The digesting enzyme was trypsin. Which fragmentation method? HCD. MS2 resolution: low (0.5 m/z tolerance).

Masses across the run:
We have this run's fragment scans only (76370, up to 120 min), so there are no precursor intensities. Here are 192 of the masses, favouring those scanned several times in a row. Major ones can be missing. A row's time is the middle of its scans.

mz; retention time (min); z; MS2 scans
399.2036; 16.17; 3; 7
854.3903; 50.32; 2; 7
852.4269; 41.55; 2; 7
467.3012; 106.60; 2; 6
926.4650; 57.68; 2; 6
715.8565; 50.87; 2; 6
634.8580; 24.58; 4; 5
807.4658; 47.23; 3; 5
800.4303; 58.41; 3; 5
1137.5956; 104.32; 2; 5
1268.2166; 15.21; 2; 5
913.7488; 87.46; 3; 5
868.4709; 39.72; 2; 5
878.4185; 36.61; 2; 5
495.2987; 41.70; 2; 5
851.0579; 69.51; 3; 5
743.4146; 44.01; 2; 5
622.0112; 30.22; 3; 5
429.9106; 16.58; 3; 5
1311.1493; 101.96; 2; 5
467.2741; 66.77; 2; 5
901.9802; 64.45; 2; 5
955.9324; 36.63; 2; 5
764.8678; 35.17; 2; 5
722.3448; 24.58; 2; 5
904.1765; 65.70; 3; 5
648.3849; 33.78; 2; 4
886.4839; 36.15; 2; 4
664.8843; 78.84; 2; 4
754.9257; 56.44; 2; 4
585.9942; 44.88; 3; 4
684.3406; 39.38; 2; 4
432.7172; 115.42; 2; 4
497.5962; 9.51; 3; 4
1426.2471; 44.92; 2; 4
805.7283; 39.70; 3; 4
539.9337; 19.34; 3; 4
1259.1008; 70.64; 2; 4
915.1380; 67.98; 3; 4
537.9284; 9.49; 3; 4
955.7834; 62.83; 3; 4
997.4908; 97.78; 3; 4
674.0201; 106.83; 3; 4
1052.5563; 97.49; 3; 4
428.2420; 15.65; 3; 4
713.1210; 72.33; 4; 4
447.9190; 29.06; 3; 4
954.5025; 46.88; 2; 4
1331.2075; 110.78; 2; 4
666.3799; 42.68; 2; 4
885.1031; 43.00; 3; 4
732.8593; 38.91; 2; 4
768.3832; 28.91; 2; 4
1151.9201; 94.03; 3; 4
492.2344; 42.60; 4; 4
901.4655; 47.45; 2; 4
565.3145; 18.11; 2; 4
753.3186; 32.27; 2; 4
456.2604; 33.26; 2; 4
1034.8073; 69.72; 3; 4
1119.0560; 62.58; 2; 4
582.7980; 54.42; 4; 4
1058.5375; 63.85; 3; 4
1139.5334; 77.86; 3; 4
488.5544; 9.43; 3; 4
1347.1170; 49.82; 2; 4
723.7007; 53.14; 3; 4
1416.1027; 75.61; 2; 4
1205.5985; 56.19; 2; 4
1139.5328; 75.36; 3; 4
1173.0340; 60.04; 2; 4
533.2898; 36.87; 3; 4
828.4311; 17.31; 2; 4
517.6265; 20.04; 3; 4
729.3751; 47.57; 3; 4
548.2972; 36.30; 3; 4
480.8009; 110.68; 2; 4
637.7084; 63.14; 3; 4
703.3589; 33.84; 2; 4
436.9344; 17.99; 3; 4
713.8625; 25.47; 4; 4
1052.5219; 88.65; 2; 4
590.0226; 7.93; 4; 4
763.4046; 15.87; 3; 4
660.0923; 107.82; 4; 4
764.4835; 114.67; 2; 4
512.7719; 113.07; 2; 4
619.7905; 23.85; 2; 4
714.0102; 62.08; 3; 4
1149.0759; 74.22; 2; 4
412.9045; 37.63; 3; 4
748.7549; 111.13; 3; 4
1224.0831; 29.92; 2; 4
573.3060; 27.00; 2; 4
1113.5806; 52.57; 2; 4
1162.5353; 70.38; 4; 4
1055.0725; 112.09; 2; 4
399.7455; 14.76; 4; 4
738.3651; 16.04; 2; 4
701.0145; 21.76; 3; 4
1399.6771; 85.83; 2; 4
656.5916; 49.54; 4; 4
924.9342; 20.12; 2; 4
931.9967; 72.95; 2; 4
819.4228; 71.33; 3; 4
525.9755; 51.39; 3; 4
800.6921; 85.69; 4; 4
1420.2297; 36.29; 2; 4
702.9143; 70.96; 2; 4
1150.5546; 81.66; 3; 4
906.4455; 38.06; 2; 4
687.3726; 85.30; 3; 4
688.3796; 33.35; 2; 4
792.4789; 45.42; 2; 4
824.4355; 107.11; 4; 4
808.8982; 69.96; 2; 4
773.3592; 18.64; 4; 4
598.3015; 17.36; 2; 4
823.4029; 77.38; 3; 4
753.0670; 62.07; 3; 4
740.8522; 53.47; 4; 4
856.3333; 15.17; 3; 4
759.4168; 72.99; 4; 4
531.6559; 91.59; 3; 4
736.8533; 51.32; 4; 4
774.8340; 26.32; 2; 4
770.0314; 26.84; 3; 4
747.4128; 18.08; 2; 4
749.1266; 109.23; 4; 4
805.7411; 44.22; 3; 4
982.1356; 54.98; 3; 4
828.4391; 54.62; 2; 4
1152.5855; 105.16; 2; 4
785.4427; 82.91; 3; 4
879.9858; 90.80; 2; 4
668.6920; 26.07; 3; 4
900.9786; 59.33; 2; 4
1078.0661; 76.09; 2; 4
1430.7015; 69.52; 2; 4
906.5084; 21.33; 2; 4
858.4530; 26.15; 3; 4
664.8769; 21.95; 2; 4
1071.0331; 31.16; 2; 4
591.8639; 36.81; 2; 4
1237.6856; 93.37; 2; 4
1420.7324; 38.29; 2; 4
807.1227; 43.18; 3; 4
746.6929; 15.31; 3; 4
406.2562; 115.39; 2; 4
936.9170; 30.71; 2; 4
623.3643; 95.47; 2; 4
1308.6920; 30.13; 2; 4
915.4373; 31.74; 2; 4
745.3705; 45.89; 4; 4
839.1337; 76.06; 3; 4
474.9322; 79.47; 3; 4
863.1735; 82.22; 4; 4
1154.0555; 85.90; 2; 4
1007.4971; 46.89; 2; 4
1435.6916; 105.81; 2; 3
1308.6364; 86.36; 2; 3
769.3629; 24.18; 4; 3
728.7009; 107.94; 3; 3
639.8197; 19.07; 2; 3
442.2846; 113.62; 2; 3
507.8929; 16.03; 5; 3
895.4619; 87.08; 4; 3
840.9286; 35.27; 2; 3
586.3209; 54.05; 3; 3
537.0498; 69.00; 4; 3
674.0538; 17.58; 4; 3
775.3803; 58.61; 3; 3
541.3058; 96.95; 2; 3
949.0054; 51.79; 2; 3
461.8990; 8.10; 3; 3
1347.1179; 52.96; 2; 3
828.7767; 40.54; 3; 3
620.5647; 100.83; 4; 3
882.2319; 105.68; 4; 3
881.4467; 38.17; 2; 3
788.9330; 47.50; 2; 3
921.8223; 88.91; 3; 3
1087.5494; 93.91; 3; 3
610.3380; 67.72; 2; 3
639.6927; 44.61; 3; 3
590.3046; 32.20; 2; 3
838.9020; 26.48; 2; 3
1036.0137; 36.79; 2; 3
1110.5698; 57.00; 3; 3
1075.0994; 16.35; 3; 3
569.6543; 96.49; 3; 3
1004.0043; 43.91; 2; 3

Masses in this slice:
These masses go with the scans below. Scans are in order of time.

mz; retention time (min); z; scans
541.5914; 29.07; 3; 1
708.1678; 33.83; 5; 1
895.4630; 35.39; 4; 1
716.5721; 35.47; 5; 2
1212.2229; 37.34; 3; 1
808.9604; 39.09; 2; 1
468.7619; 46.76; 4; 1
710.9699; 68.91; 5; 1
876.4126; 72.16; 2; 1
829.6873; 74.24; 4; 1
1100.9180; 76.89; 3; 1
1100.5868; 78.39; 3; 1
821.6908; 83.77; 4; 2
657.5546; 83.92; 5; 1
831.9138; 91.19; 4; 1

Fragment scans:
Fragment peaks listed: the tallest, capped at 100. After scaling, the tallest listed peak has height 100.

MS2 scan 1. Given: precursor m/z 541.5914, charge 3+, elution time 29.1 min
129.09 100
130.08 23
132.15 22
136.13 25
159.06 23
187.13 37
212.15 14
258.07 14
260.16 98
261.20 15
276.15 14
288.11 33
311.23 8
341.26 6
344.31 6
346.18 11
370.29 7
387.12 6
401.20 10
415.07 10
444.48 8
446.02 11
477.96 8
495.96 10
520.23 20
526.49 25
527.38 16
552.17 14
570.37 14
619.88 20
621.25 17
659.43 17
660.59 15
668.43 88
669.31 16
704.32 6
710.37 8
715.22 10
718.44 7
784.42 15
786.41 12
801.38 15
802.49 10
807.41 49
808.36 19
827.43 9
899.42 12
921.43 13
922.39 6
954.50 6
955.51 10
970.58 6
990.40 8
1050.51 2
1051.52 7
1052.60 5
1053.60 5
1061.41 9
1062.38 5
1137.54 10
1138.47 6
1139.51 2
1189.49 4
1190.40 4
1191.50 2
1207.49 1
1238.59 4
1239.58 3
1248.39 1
ID: TWPTSEHYFQAQK
Match confidence: 99%
Next best: none in contention
Fragment ions: y1-H2O 129.09, a2 260.16, y11 2+ 668.43, b2 288.11, Imm-Y 136.13, Imm-W 159.06, y10 2+ 619.88, y5 621.25, y11-H2O 2+ 659.43, y6 784.42, y2-NH3 258.07, y7 921.43, y3 346.18, y11 3+ 446.02, y9 1137.54, y5 2+ 311.23, y9 isotope 1138.47, y7 isotope 922.39, y10 1238.59, y10 isotope 1239.58, y8 1050.51

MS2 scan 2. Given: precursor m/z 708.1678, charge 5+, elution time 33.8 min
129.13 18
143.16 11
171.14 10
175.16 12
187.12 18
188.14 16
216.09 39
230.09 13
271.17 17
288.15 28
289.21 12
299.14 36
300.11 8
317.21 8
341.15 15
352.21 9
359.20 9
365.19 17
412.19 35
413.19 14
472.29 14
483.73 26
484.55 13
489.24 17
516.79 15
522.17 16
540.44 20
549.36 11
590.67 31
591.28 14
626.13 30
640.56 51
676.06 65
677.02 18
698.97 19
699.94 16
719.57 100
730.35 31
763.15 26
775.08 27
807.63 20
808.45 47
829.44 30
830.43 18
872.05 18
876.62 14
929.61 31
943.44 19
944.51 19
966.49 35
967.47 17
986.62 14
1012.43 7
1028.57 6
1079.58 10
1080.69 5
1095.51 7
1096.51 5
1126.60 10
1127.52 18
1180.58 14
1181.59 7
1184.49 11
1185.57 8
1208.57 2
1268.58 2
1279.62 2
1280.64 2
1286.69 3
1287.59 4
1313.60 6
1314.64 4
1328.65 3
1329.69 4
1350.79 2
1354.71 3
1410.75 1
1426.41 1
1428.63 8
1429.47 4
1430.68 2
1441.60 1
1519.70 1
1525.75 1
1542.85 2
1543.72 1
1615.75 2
ID: NTTIPTKHSQVFSTAEDNQSAVTIHVLQGERK
Match confidence: 99%
Next best: none in contention
Fragment ions: y13 2+ 719.57, y12 2+ 676.06, y11 2+ 640.56, b2 216.09, b3-H2O 299.14, b4-H2O 412.19, y8 966.49, b17 2+ 929.61, y6 730.35, y10 2+ 590.67, y7 829.44, y8 2+ 483.73, b15 2+ 807.63, y9 2+ 540.44, b16 2+ 872.05, y1-H2O 129.13, y7 isotope 830.43, y8 isotope 967.47, y4 489.24, y4-NH3 472.29, y10 1180.58, b18 2+ 986.62, y9 1079.58, b3 317.21, y10 isotope 1181.59, y24-H2O 2+ 1313.60, y9 isotope 1080.69, b14 1542.85, y11 1279.62, y12 1350.79, b14 isotope 1543.72, b13 1441.60

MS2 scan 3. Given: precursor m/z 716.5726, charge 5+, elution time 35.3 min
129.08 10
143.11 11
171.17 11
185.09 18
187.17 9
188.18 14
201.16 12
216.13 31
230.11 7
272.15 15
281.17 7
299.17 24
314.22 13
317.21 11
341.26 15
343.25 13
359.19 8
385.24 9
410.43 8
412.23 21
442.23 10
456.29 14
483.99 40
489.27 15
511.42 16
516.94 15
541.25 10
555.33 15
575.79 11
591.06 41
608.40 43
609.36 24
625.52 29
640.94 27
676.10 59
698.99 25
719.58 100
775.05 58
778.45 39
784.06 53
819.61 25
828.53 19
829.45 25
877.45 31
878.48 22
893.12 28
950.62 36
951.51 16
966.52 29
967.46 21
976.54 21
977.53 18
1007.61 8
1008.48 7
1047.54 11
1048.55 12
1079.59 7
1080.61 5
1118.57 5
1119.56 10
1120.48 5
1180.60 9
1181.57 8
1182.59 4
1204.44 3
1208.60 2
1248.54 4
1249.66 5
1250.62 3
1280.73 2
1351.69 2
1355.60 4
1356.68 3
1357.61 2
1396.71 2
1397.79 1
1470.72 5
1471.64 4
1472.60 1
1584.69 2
ID: NTTIPTK(+42.01)HSQVFSTAEDNQSAVTIHVLQGERK
Match confidence: 35%
Next best: another sequence or form (65%)
Fragment ions: y13 2+ 719.58, y12 2+ 676.10, y10 2+ 591.06, y8 2+ 483.99, b17 2+ 950.62, b2 216.13, y8 966.52, b11 2+ 625.52, b16 2+ 893.12, y7 829.45, b12 2+ 698.99, b3-H2O 299.17, b4-H2O 412.23, y8 isotope 967.46, b15 2+ 828.53, y4 489.27, a2 188.18, y19 2+ 1048.55, b3 317.21, b10 2+ 575.79, y1-H2O 129.08, y10 1180.60, y10 isotope 1181.57, b18 2+ 1007.61, y9 1079.59, y9 isotope 1080.61, b11 1249.66, b12 1396.71, b14 1584.69, b12 isotope 1397.79

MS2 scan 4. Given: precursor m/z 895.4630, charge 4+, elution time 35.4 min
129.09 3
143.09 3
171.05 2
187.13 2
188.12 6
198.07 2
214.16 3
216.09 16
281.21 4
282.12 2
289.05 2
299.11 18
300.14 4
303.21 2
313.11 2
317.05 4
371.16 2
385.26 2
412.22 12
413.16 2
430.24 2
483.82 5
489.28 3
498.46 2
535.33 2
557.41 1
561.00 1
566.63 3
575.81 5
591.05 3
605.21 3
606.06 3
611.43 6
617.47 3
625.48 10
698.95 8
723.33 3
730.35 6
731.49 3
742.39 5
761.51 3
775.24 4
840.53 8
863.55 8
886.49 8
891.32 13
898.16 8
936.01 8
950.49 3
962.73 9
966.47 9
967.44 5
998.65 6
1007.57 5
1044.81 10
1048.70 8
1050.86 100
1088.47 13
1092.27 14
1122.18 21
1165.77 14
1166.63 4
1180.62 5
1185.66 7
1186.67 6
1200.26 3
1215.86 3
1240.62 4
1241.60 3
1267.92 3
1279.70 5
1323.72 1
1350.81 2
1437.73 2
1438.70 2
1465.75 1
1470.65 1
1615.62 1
Compared with scan 2, this peptide measures about 42.02 Da heavier. Shared peaks include that scan's b2, b3, y4, y6, y8, y8 2+, y10 and y11. Shifted by that mass, divided by the ion's charge: that scan's b18 2+ to 1007.57.
ID: NTTIPTK(+42.01)HSQVFSTAEDNQSAVTIHVLQGERK
Match confidence: 70%
Next best: another sequence or form (30%)
Fragment ions: y28 3+ 1050.86, y30 3+ 1122.18, b3-H2O 299.11, b2 216.09, y21 2+ 1165.77, y20 2+ 1092.27, y29 3+ 1088.47, precursor-H2O 4+ 891.32, b4-H2O 412.22, b11 2+ 625.48, y17 2+ 962.73, y8 966.47, y19 2+ 1048.70, y16 2+ 898.16, b12 2+ 698.95, y15 2+ 840.53, a2 188.12, y6 730.35, y8 2+ 483.82, b18 2+ 1007.57, y8 isotope 967.44, b13 2+ 742.39, b10 2+ 575.81, y10 1180.62, y11 1279.70, b3 317.05, y5 617.47, y4 489.28, y6 isotope 731.49, b22 2+ 1200.26, y1-H2O 129.09, y13 1437.73, b2-H2O 198.07, b4-H2O isotope 413.16, y2 303.21, y13 isotope 1438.70, b4 430.24

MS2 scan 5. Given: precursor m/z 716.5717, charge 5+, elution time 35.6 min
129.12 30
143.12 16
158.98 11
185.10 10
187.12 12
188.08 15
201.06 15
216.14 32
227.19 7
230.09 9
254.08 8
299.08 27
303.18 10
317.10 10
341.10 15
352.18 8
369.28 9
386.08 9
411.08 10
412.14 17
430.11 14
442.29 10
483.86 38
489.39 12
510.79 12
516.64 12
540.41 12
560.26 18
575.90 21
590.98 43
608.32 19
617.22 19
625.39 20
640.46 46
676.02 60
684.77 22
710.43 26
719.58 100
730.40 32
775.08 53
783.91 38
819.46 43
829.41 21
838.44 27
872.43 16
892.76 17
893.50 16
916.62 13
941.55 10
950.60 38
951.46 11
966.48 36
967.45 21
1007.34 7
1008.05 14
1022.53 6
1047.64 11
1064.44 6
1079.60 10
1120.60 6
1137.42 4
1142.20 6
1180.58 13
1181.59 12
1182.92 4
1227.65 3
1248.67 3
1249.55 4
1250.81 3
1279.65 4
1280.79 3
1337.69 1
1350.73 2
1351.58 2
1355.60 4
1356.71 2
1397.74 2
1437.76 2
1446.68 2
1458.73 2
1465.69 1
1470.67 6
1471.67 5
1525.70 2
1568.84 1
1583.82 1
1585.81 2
Compared with scan 2, the neutral mass is about 42.02 Da heavier. The peaks in common include that scan's y9 2+, y10, y10 2+, y11, y11 2+, y12, y12 2+ and y13 2+. Moved by the same mass, divided by the ion's charge: scan 2's b16 2+ to 892.76, b17 2+ to 950.60, b18 2+ to 1007.34.
ID: NTTIPTK(+42.01)HSQVFSTAEDNQSAVTIHVLQGERK
Match confidence: 55%
Next best: another sequence or form (45%)
Fragment ions: y13 2+ 719.58, y12 2+ 676.02, y11 2+ 640.46, y10 2+ 590.98, y14 2+ or b14-H2O 2+ 783.91, y8 2+ 483.86, b17 2+ 950.60, y8 966.48, b2 216.14, y6 730.40, y1-H2O 129.12, b3-H2O 299.08, y8 isotope 967.45, b10 2+ 575.90, y7 829.41, b11 2+ 625.39, y5 617.22, b4-H2O 412.14, b16 2+ 892.76, a2 188.08, b4 430.11, y10 1180.58, y10 isotope 1181.59, y9 2+ 540.41, b3 2+ 158.98, b17-H2O 2+ 941.55, y9 1079.60, y2 303.18, b3 317.10, b18 2+ 1007.34, b9 1022.53, y11 1279.65, b11 1249.55, y11 isotope 1280.79, b23 2+ 1250.81, y12 1350.73, y12 isotope 1351.58, y13 1437.76

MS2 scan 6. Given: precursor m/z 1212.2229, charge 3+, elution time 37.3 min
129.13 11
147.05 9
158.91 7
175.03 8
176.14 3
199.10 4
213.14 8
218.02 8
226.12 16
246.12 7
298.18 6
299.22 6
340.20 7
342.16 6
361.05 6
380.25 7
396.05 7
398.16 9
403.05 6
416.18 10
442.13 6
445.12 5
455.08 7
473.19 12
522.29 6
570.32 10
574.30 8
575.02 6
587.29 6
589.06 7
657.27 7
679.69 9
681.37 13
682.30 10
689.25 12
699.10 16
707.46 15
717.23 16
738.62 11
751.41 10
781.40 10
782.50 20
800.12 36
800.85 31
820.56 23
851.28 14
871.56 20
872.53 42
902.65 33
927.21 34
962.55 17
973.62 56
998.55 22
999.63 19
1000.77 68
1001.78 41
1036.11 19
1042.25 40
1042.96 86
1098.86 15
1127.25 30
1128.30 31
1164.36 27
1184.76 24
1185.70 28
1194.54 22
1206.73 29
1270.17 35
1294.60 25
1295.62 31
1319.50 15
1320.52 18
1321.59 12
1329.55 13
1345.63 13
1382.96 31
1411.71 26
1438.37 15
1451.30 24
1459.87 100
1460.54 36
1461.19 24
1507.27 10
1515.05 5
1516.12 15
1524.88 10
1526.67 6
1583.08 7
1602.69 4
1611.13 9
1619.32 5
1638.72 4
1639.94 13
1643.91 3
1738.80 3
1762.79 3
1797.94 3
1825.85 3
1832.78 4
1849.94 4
ID: SGIGTGDEPGPQGLN(+0.98)GEAGPEDPSRETPSQENGPTAK
Match confidence: 75%
Next best: another sequence or form (25%)
Fragment ions: y29 2+ 1459.87, y29 3+ 973.62, y15 2+ 800.12, b30 2+ 1460.54, y25 2+ 1270.17, y27 2+ 1382.96, y35 3+ 1164.36, b10 871.56, b8 717.23, y21 2+ 1098.86, a8 689.25, y5 or b6 473.19, y1-H2O 129.13, y6-NH3 or b7-H2O 570.32, y4 or b5 416.18, y14 2+ 751.41, b31 2+ 1524.88, y1 147.05, b5-H2O or y4-H2O 398.16, y2 218.02, y6 587.29, b18 1638.72, y17-NH3 1825.85

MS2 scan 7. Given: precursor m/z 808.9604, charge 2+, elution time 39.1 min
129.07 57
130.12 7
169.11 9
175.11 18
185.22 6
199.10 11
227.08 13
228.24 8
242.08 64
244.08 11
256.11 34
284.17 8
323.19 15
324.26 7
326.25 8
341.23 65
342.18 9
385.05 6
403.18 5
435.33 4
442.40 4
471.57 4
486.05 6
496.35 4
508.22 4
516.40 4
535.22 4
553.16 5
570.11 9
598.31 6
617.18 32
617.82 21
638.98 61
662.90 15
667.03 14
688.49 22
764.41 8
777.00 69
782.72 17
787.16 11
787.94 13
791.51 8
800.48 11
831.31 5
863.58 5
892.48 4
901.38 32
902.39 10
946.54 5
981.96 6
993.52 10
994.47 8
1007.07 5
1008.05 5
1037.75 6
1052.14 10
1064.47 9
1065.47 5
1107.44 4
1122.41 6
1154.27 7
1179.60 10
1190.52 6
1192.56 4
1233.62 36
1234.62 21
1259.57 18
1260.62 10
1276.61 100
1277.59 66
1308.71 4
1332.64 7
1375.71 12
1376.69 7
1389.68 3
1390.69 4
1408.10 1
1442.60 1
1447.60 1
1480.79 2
ID: LKVPGETQTGK(+43.01)LFR
Match confidence: 85%
Next best: another sequence or form (15%)
Fragment ions: y11 1276.61, y11 isotope 1277.59, b3 341.23, b2 242.08, y11 2+ 638.98, y12 2+ 688.49, y1 175.11, y11-NH3 1259.57, b3-H2O 323.19, y12 1375.71, y11-NH3 isotope 1260.62, y8 993.52, y10 1179.60, y6 764.41, y12 isotope 1376.69, y9 1122.41, y3 435.33, y7 892.48

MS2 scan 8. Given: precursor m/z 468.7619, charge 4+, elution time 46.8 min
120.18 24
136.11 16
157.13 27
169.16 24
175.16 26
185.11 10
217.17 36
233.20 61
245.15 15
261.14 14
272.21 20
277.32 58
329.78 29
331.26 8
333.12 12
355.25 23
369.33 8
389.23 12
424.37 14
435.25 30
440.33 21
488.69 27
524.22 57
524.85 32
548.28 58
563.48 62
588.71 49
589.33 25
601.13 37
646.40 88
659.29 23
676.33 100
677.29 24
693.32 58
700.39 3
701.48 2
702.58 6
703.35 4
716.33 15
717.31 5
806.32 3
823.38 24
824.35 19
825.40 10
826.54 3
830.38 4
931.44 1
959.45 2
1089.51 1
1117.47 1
ID: ALK(+42.01)LLDEAERLGSTSAR
Match confidence: 90%
Next best: none in contention
Fragment ions: b12 2+ 676.33, y12 2+ 646.40, y15 3+ or b5-H2O 563.48, y10 2+ 524.22, y11 2+ 588.71, y16 3+ 601.13, y9 2+ 488.69, a2 or y1-H2O 157.13, y1 175.16, b3 355.25, y8 2+ 424.37, y5 2+ 261.14, y3 333.12, b2 185.11, y8-NH3 830.38, y9-NH3 959.45

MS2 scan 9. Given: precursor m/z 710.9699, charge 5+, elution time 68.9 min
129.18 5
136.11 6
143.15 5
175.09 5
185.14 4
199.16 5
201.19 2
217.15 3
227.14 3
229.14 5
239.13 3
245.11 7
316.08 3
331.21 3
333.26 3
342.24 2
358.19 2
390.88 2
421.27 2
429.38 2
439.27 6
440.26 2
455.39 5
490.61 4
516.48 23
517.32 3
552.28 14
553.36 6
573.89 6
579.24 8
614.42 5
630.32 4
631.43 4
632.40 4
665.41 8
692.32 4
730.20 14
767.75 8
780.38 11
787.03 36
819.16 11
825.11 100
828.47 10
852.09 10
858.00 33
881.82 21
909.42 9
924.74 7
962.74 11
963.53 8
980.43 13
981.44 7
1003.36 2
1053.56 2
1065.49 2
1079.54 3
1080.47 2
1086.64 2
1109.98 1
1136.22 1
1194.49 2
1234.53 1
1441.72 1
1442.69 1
ID: HTTVLLDEAVNGLNIRPDGIYIDGTFGRGGHSR
Match confidence: 99%
Next best: none in contention
Fragment ions: y23 3+ 825.11, y22 3+ 787.03, y24 3+ 858.00, y10 2+ 516.48, y25 3+ 881.82, b5 552.28, y20 3+ 730.20, b9 980.43, y23-NH3 3+ or y23-H2O 3+ 819.16, y27 3+ 962.74, b7 780.38, y24-H2O 3+ or y24-NH3 3+ 852.09, b8 909.42, b6 665.41, y2-NH3 245.11, b9 isotope 981.44, y11 2+ 573.89, Imm-Y 136.11, b5 isotope 553.36, b8 2+ 455.39, y1 175.09, y12 2+ 630.32, b10 1079.54, b6 2+ 333.26, b2 239.13, b10 isotope 1080.47, b4-H2O 421.27, b7 2+ 390.88

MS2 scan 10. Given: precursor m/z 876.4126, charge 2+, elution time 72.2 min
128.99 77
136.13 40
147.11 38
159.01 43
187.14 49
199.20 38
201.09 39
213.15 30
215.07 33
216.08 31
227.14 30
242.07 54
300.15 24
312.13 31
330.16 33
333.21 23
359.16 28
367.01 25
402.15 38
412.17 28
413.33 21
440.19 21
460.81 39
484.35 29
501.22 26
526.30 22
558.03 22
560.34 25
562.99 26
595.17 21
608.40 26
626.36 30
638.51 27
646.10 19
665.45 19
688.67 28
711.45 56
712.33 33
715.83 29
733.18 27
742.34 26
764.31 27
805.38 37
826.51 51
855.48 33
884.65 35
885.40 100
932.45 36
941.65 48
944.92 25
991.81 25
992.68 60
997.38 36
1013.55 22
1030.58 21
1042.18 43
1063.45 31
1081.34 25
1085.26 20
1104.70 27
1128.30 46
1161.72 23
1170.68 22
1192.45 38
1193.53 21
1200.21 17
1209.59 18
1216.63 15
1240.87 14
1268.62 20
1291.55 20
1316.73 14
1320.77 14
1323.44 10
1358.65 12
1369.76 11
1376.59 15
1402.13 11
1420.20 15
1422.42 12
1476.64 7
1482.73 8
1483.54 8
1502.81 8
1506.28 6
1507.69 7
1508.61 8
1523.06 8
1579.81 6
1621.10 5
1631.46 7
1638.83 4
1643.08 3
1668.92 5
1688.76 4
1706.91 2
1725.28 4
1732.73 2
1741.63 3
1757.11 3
ID: LSEMVEEELEQM(+15.99)IR
Match confidence: 90%
Next best: none in contention
Fragment ions: b2 201.09, y9 1192.45, y6 805.38, b3 330.16, b3-H2O 312.13, y8 1063.45, y4 562.99, b5 560.34, y9 isotope 1193.53, y10 1291.55, y11 1422.42, y13 1638.83

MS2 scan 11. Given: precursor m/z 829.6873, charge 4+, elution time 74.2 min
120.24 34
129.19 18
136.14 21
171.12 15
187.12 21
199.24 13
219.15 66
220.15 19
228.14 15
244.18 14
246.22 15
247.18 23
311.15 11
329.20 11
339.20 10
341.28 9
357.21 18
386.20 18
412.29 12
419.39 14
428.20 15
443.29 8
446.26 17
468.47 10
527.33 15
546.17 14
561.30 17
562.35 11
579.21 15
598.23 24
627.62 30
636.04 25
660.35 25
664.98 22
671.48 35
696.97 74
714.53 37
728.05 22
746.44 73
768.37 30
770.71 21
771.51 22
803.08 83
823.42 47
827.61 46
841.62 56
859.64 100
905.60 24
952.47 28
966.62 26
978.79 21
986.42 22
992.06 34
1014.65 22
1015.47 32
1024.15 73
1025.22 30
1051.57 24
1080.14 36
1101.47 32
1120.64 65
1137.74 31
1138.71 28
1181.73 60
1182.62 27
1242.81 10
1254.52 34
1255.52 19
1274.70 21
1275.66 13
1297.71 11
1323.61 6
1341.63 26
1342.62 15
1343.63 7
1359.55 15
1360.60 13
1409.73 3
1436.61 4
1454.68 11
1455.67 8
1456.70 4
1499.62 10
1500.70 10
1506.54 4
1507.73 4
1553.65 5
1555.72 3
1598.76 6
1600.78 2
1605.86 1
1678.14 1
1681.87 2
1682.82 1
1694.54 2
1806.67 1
ID: VALQDAGLSVSDIDDVILVGGQTRM(+15.99)PM(+15.99)VQKK
Match confidence: 98%
Next best: none in contention
Fragment ions: y15 2+ 859.64, y14 2+ 803.08, y12 2+ 696.97, y6 746.44, y18 2+ 1024.15, y21 2+ 1181.73, b8 768.37, y17 2+ 966.62, b6 598.23, y23 2+ 1274.70, y3-NH3 386.20, b2 171.12, b5 527.33, y25 2+ 1359.55, b4 412.29, b15 1499.62, b15 isotope 1500.70, b16 1598.76, y28-H2O 2+ 1507.73

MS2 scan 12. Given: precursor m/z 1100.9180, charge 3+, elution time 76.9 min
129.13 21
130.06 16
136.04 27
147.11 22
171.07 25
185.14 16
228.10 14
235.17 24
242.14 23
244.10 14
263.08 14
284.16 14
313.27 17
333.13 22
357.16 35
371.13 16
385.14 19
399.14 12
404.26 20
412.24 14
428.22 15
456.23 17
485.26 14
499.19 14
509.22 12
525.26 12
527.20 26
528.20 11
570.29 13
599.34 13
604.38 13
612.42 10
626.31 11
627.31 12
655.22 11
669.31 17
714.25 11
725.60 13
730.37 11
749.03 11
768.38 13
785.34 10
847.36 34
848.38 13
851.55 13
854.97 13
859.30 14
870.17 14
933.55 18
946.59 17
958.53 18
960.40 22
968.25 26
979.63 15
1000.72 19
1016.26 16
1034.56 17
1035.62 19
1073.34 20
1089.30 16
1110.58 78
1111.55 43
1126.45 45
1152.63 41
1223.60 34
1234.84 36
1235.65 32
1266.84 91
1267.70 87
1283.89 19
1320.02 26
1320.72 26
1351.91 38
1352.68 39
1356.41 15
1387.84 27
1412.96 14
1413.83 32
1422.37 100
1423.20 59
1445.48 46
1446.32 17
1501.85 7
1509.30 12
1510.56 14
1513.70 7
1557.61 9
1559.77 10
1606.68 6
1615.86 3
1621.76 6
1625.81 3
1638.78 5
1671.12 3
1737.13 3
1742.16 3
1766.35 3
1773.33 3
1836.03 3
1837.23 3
Compared with scan 11, this peptide measures about 14.99 Da lighter. Shared peaks include that scan's b2, b4, b5 and b8. Moved by the same mass, divided by the ion's charge: scan 11's y23 2+ to 1266.84.
ID: VALQDAGLSVSDIDDVILVGGQTRM(+15.99)PMVQ(+0.98)KK
Match confidence: 55%
Next best: VALQDAGLSVSDIDDVILVGGQTRM(+15.99)PMVQKK at M+1 (15%); VALQDAGLSVSDIDDVILVGGQ(+0.98)TRM(+15.99)PMVQKK (15%); another sequence or form (15%)
Either deamidation, or the instrument picked a heavier isotope.
Fragment ions, assuming the first: y23 2+ 1266.84, y27 2+ 1445.48, y25 2+ 1352.68, y22 2+ 1223.60, b17-H2O 2+ 847.36, y26 2+ 1387.84, y11 1320.72, b5 527.20, b2 171.07, y1 147.11, y19 2+ 1073.34, y3 404.26, y8 1034.56, b4 412.24, y4-H2O 485.26, b3 284.16, b8 768.38, a7 627.31, y28 2+ 1509.30, b5-H2O 509.22, b5 isotope 528.20, b7 655.22, b29 2+ 1513.70

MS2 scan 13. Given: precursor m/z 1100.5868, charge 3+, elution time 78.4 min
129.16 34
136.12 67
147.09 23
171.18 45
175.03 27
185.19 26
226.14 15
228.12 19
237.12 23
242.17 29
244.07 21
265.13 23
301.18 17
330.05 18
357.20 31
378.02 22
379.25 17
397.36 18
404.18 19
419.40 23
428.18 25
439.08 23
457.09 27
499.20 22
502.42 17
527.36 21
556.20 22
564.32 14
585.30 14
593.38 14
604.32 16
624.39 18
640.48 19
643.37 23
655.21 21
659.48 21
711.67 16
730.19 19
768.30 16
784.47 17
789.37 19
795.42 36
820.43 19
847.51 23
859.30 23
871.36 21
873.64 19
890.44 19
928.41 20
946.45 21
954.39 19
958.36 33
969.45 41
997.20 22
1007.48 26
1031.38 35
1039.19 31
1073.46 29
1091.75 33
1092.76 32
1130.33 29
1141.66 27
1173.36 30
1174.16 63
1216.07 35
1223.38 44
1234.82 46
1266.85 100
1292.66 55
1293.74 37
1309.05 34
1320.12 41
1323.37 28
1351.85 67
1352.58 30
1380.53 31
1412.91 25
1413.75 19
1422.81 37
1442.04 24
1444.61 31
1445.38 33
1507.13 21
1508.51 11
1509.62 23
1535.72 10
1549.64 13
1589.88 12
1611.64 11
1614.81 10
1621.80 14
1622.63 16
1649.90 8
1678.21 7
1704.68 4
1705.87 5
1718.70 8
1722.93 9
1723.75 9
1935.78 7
Compared with scan 11, the neutral mass is about 15.98 Da lighter. The peaks in common include that scan's b2, b5 and b8. Moved by the same mass, divided by the ion's charge: that scan's y6 to 730.19, y17 2+ to 958.36, y21 2+ to 1173.36, y23 2+ to 1266.85, y25 2+ to 1351.85.
ID: VALQDAGLSVSDIDDVILVGGQTRM(+15.99)PMVQKK
Match confidence: 70%
Next best: VALQDAGLSVSDIDDVILVGGQTRMPM(+15.99)VQKK (30%)
The doubt is over which residue is modified.
Fragment ions, assuming the first: y23 2+ 1266.85, y25 2+ 1351.85, b2 171.18, y22 2+ 1223.38, y1-H2O 129.16, y17 2+ 958.36, y27 2+ 1444.61, y21 2+ 1173.36, y20 2+ 1130.33, y24 2+ 1323.37, y1 147.09, b17-H2O 2+ 847.51, b7 655.21, b5 527.36, b10 954.39, y6 730.19, y4 502.42, b8 768.30

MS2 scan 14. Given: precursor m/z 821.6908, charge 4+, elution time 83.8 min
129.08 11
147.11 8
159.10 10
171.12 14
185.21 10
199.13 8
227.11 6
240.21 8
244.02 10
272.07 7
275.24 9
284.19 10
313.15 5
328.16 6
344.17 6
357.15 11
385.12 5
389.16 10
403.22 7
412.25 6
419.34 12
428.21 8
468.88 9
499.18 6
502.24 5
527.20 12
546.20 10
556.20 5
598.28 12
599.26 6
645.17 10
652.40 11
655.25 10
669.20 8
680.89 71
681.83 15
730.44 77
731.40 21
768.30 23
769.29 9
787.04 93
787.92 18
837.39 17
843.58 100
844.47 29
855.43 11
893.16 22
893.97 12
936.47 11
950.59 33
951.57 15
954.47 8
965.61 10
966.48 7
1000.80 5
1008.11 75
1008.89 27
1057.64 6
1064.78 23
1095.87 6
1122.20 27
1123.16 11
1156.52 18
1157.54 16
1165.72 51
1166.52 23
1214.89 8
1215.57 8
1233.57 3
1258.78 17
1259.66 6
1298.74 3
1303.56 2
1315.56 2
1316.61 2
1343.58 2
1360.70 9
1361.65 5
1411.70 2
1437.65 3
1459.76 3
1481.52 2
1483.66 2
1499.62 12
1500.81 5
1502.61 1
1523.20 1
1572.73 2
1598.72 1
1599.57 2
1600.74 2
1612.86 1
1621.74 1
Relative to scan 11, the neutral mass is about 31.99 Da lighter. Shared peaks include that scan's b2, b4, b5, b6, b8, b15 and b16. Moved by the same mass, divided by the ion's charge: that scan's y12 2+ to 680.89, y14 2+ to 787.04, y15 2+ to 843.58, y17 2+ to 950.59, y18 2+ to 1008.11.
ID: VALQDAGLSVSDIDDVILVGGQTRMPMVQKK
Match confidence: 99%
Next best: none in contention
Fragment ions: y15 2+ 843.58, y14 2+ 787.04, y6 730.44, y18 2+ 1008.11, y12 2+ 680.89, y21 2+ 1165.72, y17 2+ 950.59, y20 2+ 1122.20, b8 768.30, y19 2+ 1064.78, y16 2+ 893.16, y6 isotope 731.40, b12 1156.52, b9-H2O 837.39, y23 2+ 1258.78, b12 isotope 1157.54, b2 171.12, b15 1499.62, b5 527.20, b6 598.28, b10-H2O 936.47, b9 855.43, y11 2+ 652.40, y1-H2O 129.08, b7 655.25, b3 284.19, b8 isotope 769.29, y2 275.24, y12 1360.70, y1 147.11, y22 2+ 1215.57, b10 954.47, y3 403.22, b4 412.25, b6 isotope 599.26, y12 isotope 1361.65, y4 502.24, y13 1459.76, y14 1572.73, y11 1303.56, b16 1598.72

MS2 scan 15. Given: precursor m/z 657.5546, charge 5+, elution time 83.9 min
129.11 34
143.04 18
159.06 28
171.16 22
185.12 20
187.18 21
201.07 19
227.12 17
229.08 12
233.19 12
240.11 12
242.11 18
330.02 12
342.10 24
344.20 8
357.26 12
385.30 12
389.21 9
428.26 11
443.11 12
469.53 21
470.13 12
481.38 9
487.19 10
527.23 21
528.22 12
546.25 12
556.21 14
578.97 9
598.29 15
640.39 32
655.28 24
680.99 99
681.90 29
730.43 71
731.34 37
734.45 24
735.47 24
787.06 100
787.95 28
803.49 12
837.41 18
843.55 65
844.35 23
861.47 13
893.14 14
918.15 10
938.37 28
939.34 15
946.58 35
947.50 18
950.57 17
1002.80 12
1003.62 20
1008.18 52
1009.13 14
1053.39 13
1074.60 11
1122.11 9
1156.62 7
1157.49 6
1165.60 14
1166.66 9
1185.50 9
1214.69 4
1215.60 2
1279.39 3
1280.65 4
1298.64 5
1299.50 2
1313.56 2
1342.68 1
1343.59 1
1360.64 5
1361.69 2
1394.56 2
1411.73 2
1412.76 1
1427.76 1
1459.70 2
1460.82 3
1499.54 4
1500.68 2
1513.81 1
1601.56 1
The same neutral mass as scan 14, at another charge and at about the same time. Recurring here: scan 14's y13, y14 2+, y15 2+, y16 2+, y17 2+, y18 2+, y20 2+ and y21 2+.
ID: VALQDAGLSVSDIDDVILVGGQTRMPMVQKK
Match confidence: 99%
Next best: none in contention
Fragment ions: y14 2+ 787.06, y12 2+ 680.99, y6 730.43, y15 2+ 843.55, y18 2+ 1008.18, y6 isotope 731.34, y1-H2O 129.11, b7 655.28, b2 171.16, b5 527.23, a2 143.04, b9-H2O 837.41, y17 2+ 950.57, b6 598.29, y16 2+ 893.14, y21 2+ 1165.60, y7 861.47, b22-H2O 2+ 1074.60, y20 2+ 1122.11, b12 2+ 578.97, b12 1156.62, b12 isotope 1157.49, y12 1360.64, b15 1499.54, y12 isotope 1361.69, y13 1459.70

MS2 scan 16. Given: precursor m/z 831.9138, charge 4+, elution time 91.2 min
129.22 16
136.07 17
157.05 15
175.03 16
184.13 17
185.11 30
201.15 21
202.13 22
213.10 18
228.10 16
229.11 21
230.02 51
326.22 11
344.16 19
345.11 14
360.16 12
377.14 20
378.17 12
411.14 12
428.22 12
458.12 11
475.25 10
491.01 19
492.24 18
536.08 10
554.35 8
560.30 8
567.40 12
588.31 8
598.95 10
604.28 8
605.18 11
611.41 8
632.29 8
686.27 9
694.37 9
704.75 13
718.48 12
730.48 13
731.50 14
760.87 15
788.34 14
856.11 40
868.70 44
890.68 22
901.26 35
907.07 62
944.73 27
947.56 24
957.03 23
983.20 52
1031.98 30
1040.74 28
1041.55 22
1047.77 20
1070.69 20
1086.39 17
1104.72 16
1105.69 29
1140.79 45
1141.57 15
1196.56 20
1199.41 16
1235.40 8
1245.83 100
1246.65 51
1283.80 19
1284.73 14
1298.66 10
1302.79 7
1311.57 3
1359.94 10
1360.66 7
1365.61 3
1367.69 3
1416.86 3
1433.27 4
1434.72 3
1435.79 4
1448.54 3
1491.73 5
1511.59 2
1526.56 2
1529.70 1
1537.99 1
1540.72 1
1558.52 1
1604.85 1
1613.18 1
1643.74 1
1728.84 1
ID: NDFDLDLPIAEWLDKEPELHEETLRER at M+2
Match confidence: 99%
Next best: none in contention
Fragment ions: y20 2+ 1245.83, y22 3+ 907.07, y24 3+ 983.20, b2 230.02, y18 2+ 1140.79, y21 3+ 868.70, y25 3+ 1031.98, y16 2+ 1040.74, y23 3+ 944.73, y15 2+ 947.56, a2 202.13, b3 377.14, b2-NH3 213.10, y1 175.03, y1-H2O 157.05, y18 3+ 760.87, b3-NH3 360.16, b5 605.18, y22 2+ 1359.94, y16 3+ 694.37, y15 3+ 632.29, b5-NH3 588.31, y10 1311.57

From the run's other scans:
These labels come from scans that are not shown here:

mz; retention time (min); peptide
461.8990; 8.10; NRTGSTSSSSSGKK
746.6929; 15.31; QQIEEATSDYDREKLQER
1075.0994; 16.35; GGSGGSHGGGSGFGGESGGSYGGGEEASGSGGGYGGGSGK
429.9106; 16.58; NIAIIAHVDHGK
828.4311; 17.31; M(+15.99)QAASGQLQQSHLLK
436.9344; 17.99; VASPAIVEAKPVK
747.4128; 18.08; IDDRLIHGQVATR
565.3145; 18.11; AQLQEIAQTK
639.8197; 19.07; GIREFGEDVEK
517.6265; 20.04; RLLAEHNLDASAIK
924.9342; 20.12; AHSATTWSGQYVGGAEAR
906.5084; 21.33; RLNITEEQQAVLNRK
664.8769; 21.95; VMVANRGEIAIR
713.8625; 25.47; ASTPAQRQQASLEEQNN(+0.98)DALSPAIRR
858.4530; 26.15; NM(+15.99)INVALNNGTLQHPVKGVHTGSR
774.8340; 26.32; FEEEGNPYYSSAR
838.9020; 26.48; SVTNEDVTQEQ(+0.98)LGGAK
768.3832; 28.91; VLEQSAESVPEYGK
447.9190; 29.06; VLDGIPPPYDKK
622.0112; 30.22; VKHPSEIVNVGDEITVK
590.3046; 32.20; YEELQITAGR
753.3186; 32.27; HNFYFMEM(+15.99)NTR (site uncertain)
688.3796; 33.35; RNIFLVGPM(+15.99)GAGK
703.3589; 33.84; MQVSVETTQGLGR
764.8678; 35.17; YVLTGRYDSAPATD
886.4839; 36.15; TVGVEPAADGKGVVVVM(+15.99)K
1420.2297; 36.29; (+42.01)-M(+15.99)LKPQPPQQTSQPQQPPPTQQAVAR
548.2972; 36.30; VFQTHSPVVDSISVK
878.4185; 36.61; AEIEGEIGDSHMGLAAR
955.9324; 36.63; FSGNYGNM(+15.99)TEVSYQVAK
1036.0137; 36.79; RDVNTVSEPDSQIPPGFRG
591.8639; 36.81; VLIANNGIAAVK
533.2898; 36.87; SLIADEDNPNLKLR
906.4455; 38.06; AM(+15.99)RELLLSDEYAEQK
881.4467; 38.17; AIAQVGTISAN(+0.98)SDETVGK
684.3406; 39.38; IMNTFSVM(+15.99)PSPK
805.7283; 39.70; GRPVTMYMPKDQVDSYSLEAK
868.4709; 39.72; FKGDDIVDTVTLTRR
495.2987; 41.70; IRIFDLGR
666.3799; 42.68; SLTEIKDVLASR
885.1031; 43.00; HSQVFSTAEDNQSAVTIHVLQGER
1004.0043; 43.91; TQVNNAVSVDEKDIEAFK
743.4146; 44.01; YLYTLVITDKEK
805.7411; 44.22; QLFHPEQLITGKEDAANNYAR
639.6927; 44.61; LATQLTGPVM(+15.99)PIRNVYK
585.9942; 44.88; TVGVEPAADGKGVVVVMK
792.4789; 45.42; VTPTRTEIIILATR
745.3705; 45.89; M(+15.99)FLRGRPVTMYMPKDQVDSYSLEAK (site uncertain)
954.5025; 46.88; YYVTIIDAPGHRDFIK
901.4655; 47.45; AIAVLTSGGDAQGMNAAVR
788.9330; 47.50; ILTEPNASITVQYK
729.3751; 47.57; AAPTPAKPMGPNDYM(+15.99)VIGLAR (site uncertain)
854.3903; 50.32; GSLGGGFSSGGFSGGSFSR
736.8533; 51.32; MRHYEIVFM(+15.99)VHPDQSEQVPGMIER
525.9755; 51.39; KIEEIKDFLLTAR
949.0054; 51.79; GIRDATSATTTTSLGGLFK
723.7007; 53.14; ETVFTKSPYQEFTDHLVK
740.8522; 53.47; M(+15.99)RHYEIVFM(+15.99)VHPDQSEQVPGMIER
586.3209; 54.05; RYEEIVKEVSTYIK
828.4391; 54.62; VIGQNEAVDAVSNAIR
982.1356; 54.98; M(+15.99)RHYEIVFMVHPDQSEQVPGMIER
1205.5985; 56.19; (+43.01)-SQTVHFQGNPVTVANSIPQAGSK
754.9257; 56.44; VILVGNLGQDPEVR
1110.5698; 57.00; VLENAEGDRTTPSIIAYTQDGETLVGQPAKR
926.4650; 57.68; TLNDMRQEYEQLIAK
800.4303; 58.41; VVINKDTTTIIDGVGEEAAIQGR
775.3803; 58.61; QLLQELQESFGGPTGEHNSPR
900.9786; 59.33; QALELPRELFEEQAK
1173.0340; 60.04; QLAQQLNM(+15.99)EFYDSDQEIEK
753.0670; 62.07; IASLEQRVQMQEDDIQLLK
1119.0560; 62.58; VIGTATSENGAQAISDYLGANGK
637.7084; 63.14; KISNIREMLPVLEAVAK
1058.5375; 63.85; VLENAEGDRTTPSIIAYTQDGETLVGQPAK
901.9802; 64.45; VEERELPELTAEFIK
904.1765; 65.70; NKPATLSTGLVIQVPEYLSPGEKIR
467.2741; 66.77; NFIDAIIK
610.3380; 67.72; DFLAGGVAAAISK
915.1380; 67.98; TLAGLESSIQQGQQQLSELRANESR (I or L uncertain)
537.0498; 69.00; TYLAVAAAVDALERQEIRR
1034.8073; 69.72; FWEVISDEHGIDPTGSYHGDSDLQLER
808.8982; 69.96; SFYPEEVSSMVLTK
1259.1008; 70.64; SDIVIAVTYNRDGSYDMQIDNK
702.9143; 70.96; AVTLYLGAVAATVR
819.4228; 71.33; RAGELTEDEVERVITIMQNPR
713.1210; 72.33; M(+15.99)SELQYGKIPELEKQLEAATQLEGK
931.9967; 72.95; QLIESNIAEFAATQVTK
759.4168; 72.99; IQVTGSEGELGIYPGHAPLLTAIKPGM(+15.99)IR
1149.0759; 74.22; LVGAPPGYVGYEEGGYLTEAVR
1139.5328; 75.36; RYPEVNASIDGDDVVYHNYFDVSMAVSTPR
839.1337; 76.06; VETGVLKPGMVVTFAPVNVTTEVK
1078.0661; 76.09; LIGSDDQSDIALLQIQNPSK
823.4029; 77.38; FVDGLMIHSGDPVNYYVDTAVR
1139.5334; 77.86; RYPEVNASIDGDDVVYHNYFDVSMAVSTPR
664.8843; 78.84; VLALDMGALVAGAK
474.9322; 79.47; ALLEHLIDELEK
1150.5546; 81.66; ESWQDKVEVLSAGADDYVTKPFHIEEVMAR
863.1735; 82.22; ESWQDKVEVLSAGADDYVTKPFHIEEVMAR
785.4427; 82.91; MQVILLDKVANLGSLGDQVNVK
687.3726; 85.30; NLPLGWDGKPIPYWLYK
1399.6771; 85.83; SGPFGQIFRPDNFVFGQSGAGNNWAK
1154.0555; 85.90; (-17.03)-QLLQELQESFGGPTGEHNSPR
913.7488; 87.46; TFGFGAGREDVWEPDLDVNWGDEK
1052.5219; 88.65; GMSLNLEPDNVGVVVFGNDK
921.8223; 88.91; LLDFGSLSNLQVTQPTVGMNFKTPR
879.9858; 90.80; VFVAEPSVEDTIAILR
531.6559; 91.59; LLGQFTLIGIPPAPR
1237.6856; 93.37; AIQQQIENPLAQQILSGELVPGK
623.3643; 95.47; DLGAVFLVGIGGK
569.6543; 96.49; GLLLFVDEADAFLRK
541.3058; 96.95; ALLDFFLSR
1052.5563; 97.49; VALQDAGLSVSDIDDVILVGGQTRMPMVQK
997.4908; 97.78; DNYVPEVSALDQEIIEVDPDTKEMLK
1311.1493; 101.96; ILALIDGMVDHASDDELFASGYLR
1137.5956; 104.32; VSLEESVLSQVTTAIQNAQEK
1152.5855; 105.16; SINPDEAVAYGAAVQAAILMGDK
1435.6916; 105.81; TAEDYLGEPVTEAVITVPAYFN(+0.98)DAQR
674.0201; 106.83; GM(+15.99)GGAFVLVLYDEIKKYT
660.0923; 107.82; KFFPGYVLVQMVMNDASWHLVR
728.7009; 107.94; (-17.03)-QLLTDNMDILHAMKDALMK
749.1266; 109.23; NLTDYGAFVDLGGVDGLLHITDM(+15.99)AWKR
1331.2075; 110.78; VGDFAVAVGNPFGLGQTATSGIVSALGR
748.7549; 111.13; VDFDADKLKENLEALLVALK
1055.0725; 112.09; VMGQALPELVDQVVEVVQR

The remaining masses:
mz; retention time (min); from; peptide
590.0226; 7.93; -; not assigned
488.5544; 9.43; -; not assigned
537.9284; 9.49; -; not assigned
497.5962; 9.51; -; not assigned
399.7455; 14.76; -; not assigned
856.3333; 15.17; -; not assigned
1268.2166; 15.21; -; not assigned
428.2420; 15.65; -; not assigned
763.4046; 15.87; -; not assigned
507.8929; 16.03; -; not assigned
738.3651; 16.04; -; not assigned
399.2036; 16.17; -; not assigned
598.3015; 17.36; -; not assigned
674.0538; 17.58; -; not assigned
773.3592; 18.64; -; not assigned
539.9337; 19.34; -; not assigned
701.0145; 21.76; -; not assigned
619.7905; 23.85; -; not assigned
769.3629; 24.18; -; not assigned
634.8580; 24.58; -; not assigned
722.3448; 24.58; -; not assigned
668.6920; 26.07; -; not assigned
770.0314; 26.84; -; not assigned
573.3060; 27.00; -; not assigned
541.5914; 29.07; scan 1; TWPTSEHYFQAQK
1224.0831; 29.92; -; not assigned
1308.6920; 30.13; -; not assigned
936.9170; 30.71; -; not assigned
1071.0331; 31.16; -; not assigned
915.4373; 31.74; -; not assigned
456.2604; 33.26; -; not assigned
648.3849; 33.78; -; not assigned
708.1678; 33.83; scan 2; NTTIPTKHSQVFSTAEDNQSAVTIHVLQGERK
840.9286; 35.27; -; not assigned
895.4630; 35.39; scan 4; NTTIPTK(+42.01)HSQVFSTAEDNQSAVTIHVLQGERK (uncertain)
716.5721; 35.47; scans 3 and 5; NTTIPTK(+42.01)HSQVFSTAEDNQSAVTIHVLQGERK (uncertain)
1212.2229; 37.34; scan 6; SGIGTGDEPGPQGLN(+0.98)GEAGPEDPSRETPSQENGPTAK (uncertain)
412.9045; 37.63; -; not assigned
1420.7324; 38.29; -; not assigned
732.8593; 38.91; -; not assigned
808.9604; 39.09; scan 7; LKVPGETQTGK(+43.01)LFR
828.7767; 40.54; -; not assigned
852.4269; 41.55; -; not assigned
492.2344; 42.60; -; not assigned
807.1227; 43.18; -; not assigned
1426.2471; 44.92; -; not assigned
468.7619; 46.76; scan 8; ALK(+42.01)LLDEAERLGSTSAR
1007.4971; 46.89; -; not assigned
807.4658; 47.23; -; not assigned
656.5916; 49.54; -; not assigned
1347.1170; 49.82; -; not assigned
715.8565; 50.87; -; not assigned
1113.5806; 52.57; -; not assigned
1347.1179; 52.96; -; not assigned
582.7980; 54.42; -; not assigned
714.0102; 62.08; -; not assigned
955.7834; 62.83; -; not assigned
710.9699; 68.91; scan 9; HTTVLLDEAVNGLNIRPDGIYIDGTFGRGGHSR
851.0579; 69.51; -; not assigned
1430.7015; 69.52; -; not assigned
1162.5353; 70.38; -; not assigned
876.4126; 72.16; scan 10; LSEMVEEELEQM(+15.99)IR
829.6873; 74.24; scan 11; VALQDAGLSVSDIDDVILVGGQTRM(+15.99)PM(+15.99)VQKK
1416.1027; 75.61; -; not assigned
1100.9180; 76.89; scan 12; VALQDAGLSVSDIDDVILVGGQTRM(+15.99)PMVQ(+0.98)KK (uncertain)
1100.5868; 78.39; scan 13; VALQDAGLSVSDIDDVILVGGQTRM(+15.99)PMVQKK (site uncertain)
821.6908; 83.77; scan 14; VALQDAGLSVSDIDDVILVGGQTRMPMVQKK
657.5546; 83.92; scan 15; VALQDAGLSVSDIDDVILVGGQTRMPMVQKK
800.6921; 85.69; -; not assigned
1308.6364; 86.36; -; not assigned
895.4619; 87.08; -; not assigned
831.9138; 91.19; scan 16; NDFDLDLPIAEWLDKEPELHEETLRER at M+2
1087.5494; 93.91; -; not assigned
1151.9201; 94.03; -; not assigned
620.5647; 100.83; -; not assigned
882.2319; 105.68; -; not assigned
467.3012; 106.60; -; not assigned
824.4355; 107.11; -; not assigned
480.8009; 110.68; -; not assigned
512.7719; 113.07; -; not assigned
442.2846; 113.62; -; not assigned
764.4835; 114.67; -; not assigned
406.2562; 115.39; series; likely a PEG-type polymer or detergent, one of a series 44.026 Da apart in neutral mass
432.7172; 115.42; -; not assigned